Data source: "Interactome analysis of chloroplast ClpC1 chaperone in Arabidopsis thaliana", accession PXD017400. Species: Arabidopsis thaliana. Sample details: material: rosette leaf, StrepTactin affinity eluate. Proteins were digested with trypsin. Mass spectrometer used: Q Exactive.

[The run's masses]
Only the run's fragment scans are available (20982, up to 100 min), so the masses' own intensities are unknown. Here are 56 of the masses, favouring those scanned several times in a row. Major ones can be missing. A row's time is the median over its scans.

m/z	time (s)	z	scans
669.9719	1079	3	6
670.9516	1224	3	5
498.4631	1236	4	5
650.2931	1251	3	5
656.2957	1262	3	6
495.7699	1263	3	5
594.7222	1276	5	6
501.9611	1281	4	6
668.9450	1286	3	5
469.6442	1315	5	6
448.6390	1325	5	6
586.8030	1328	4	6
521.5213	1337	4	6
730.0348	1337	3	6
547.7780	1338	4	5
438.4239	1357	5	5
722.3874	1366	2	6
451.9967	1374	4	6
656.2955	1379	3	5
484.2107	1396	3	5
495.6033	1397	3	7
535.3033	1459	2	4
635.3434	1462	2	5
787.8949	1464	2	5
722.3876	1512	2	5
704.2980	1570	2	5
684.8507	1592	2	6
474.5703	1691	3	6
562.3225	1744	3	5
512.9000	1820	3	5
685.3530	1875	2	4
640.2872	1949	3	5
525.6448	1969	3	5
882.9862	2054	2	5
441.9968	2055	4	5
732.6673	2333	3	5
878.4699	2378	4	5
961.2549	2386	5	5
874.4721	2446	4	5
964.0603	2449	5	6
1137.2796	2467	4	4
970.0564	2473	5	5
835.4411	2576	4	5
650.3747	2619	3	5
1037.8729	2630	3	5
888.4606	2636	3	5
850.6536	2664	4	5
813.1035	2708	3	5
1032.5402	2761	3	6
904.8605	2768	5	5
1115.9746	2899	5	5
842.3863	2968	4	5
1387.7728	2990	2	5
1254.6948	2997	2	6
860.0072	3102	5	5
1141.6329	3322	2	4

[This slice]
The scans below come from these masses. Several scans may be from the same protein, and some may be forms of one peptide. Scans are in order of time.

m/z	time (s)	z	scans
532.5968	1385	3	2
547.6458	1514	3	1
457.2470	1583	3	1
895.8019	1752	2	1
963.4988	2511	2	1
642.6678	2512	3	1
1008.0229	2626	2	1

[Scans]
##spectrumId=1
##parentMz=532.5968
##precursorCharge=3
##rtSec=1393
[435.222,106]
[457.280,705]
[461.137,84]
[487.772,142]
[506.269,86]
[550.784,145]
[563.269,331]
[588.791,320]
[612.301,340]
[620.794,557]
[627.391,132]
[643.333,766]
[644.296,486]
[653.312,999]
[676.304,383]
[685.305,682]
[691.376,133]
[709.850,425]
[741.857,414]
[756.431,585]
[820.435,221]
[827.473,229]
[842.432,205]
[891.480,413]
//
Assignment: LLEDSM[Oxidation]AEK[Carbamidomethyl]MLSR
Confidence in the match: tentative
Could also be: LLEDSM[Oxidation]AE[Carbamidomethyl]KMLSR (speculative)
Positional isomers that this scan does not fully resolve.
Protein: Chaperone protein ClpC2, chloroplastic (CLPC2, Q9SXJ7), if the peptide is right
Peak identities, taking the likeliest candidate:
653.312: y11-CH4SO²⁺
685.305: y11²⁺
620.794: y10²⁺
709.850: y12-CH4SO²⁺
741.857: y12²⁺
891.480: y7
676.304: y11-H2O²⁺
563.269: y9²⁺
588.791: y10-CH4SO²⁺
820.435: y6
506.269: y4

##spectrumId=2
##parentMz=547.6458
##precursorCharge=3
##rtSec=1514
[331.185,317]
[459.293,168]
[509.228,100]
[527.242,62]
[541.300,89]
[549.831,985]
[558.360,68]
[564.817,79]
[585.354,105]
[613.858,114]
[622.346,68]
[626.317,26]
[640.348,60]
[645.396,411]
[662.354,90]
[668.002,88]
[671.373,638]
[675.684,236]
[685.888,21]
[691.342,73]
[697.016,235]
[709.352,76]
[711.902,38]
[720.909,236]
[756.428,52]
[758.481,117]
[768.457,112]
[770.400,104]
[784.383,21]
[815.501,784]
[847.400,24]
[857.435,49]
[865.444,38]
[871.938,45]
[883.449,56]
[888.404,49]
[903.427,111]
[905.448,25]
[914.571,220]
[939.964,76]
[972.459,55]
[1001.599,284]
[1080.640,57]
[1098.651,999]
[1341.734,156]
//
Assignment: VTVN[Deamidated]GAPSVGISVKPSK
Confidence in the match: firm
Protein: Subtilisin-like protease SBT1.8 (SBT1.8, Q9ZUF6)
Peak identities:
1098.651: y11
549.831: y11²⁺
815.501: y8
671.373: y14²⁺
645.396: y6
1001.599: y10
720.909: y15²⁺
914.571: y9
459.293: y4
1341.734: y14
758.481: y7
613.858: y13²⁺
585.354: y12²⁺
541.300: int(PSVGIS)
709.352: b8-H2O
558.360: y5
1080.640: y11-H2O
883.449: b10
711.902: y15-H2O²⁺
865.444: b10-H2O

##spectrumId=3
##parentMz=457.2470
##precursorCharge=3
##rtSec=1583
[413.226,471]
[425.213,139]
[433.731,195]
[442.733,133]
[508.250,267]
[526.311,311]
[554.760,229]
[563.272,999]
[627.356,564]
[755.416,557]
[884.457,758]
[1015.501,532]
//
Assignment: LLQMEQTLHTR
Confidence in the match: firm
Protein: Chaperone protein ClpC2, chloroplastic (CLPC2, Q9SXJ7)
Peak identities:
563.272: y9-H2O²⁺
884.457: y7
627.356: y5
755.416: y6
1015.501: y8
413.226: y3
526.311: y4
508.250: y8²⁺
433.731: y7-H2O²⁺
442.733: y7²⁺

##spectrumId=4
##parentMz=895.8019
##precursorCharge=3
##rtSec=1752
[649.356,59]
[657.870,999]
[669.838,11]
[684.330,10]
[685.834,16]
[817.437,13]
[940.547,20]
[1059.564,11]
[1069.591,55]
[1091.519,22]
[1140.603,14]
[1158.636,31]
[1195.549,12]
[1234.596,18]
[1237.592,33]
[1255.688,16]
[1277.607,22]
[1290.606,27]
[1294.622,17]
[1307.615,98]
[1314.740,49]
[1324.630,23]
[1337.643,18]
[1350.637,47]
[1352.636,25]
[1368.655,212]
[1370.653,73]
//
Assignment: none found

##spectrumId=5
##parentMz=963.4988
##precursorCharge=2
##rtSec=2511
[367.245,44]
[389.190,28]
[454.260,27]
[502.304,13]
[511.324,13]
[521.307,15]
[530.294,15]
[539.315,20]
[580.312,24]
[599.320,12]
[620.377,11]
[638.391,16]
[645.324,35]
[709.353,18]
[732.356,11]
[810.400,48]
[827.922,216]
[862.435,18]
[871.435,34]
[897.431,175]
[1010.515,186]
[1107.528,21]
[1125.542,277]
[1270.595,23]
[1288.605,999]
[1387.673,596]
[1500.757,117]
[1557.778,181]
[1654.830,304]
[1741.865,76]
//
Assignment: ALSPGLVYDISTEEYIR
Confidence in the match: firm
Protein: Subtilisin-like protease SBT1.8 (SBT1.8, Q9ZUF6)
Peak identities:
1288.605: y10
1387.673: y11
1654.830: y14
1125.542: y9
827.922: y14²⁺
1010.515: y8
1557.778: y13
897.431: y7
1500.757: y12
1741.865: y15
810.400: y6
645.324: int(PGLVYD)
871.435: y15²⁺
580.312: y4
1270.595: y10-H2O
1107.528: y9-H2O
539.315: b6
862.435: y15-H2O²⁺
709.353: y5
638.391: b7
530.294: int(PGLVY)
521.307: b6-H2O
511.324: a6
620.377: b7-H2O

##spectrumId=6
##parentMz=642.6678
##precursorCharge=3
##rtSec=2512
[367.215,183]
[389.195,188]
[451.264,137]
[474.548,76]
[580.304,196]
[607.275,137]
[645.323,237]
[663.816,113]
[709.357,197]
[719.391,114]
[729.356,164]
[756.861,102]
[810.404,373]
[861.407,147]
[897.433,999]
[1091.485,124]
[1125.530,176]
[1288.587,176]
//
Same neutral mass as scan 5, in a different charge state and at about the same time. Recurring here: scan 5's y4, y5, y6, y7, y9 and y10.
Assignment: ALSPGLVYDISTEEYIR
Confidence in the match: good
Protein: Subtilisin-like protease SBT1.8 (SBT1.8, Q9ZUF6)
Peak identities:
897.433: y7
810.404: y6
645.323: int(PGLVYD)
709.357: y5
580.304: y4
1288.587: y10
1125.530: y9
451.264: y3

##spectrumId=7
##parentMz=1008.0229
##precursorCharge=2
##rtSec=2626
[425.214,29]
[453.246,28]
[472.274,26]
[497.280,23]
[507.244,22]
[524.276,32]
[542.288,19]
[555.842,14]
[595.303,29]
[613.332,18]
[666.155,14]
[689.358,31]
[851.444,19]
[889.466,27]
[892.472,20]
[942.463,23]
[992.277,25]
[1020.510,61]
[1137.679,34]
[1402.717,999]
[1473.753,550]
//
Assignment: ASVANVAPWVMTVGAGTLDR
Confidence in the match: good
Protein: Subtilisin-like protease SBT1.8 (SBT1.8, Q9ZUF6)
Peak identities:
1402.717: y13
1473.753: y14
1020.510: y10
524.276: b6-H2O
689.358: y7
425.214: b5-H2O
889.466: y9
542.288: b6
613.332: b7

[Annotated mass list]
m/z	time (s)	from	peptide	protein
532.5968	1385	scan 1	LLEDSM[Oxidation]AEK[Carbamidomethyl]MLSR (uncertain)	CLPC2, if the peptide is right
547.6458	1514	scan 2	VTVN[Deamidated]GAPSVGISVKPSK	SBT1.8
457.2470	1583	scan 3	LLQMEQTLHTR	CLPC2
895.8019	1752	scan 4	unknown	-
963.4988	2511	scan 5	ALSPGLVYDISTEEYIR	SBT1.8
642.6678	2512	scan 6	ALSPGLVYDISTEEYIR	SBT1.8
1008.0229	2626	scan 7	ASVANVAPWVMTVGAGTLDR	SBT1.8

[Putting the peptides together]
- Scans 2, 5, 6 and 7: 3 peptides of Subtilisin-like protease SBT1.8 (SBT1.8, Q9ZUF6). These scans cover residues 316-335, 603-619 and 685-701 of its 754 residues.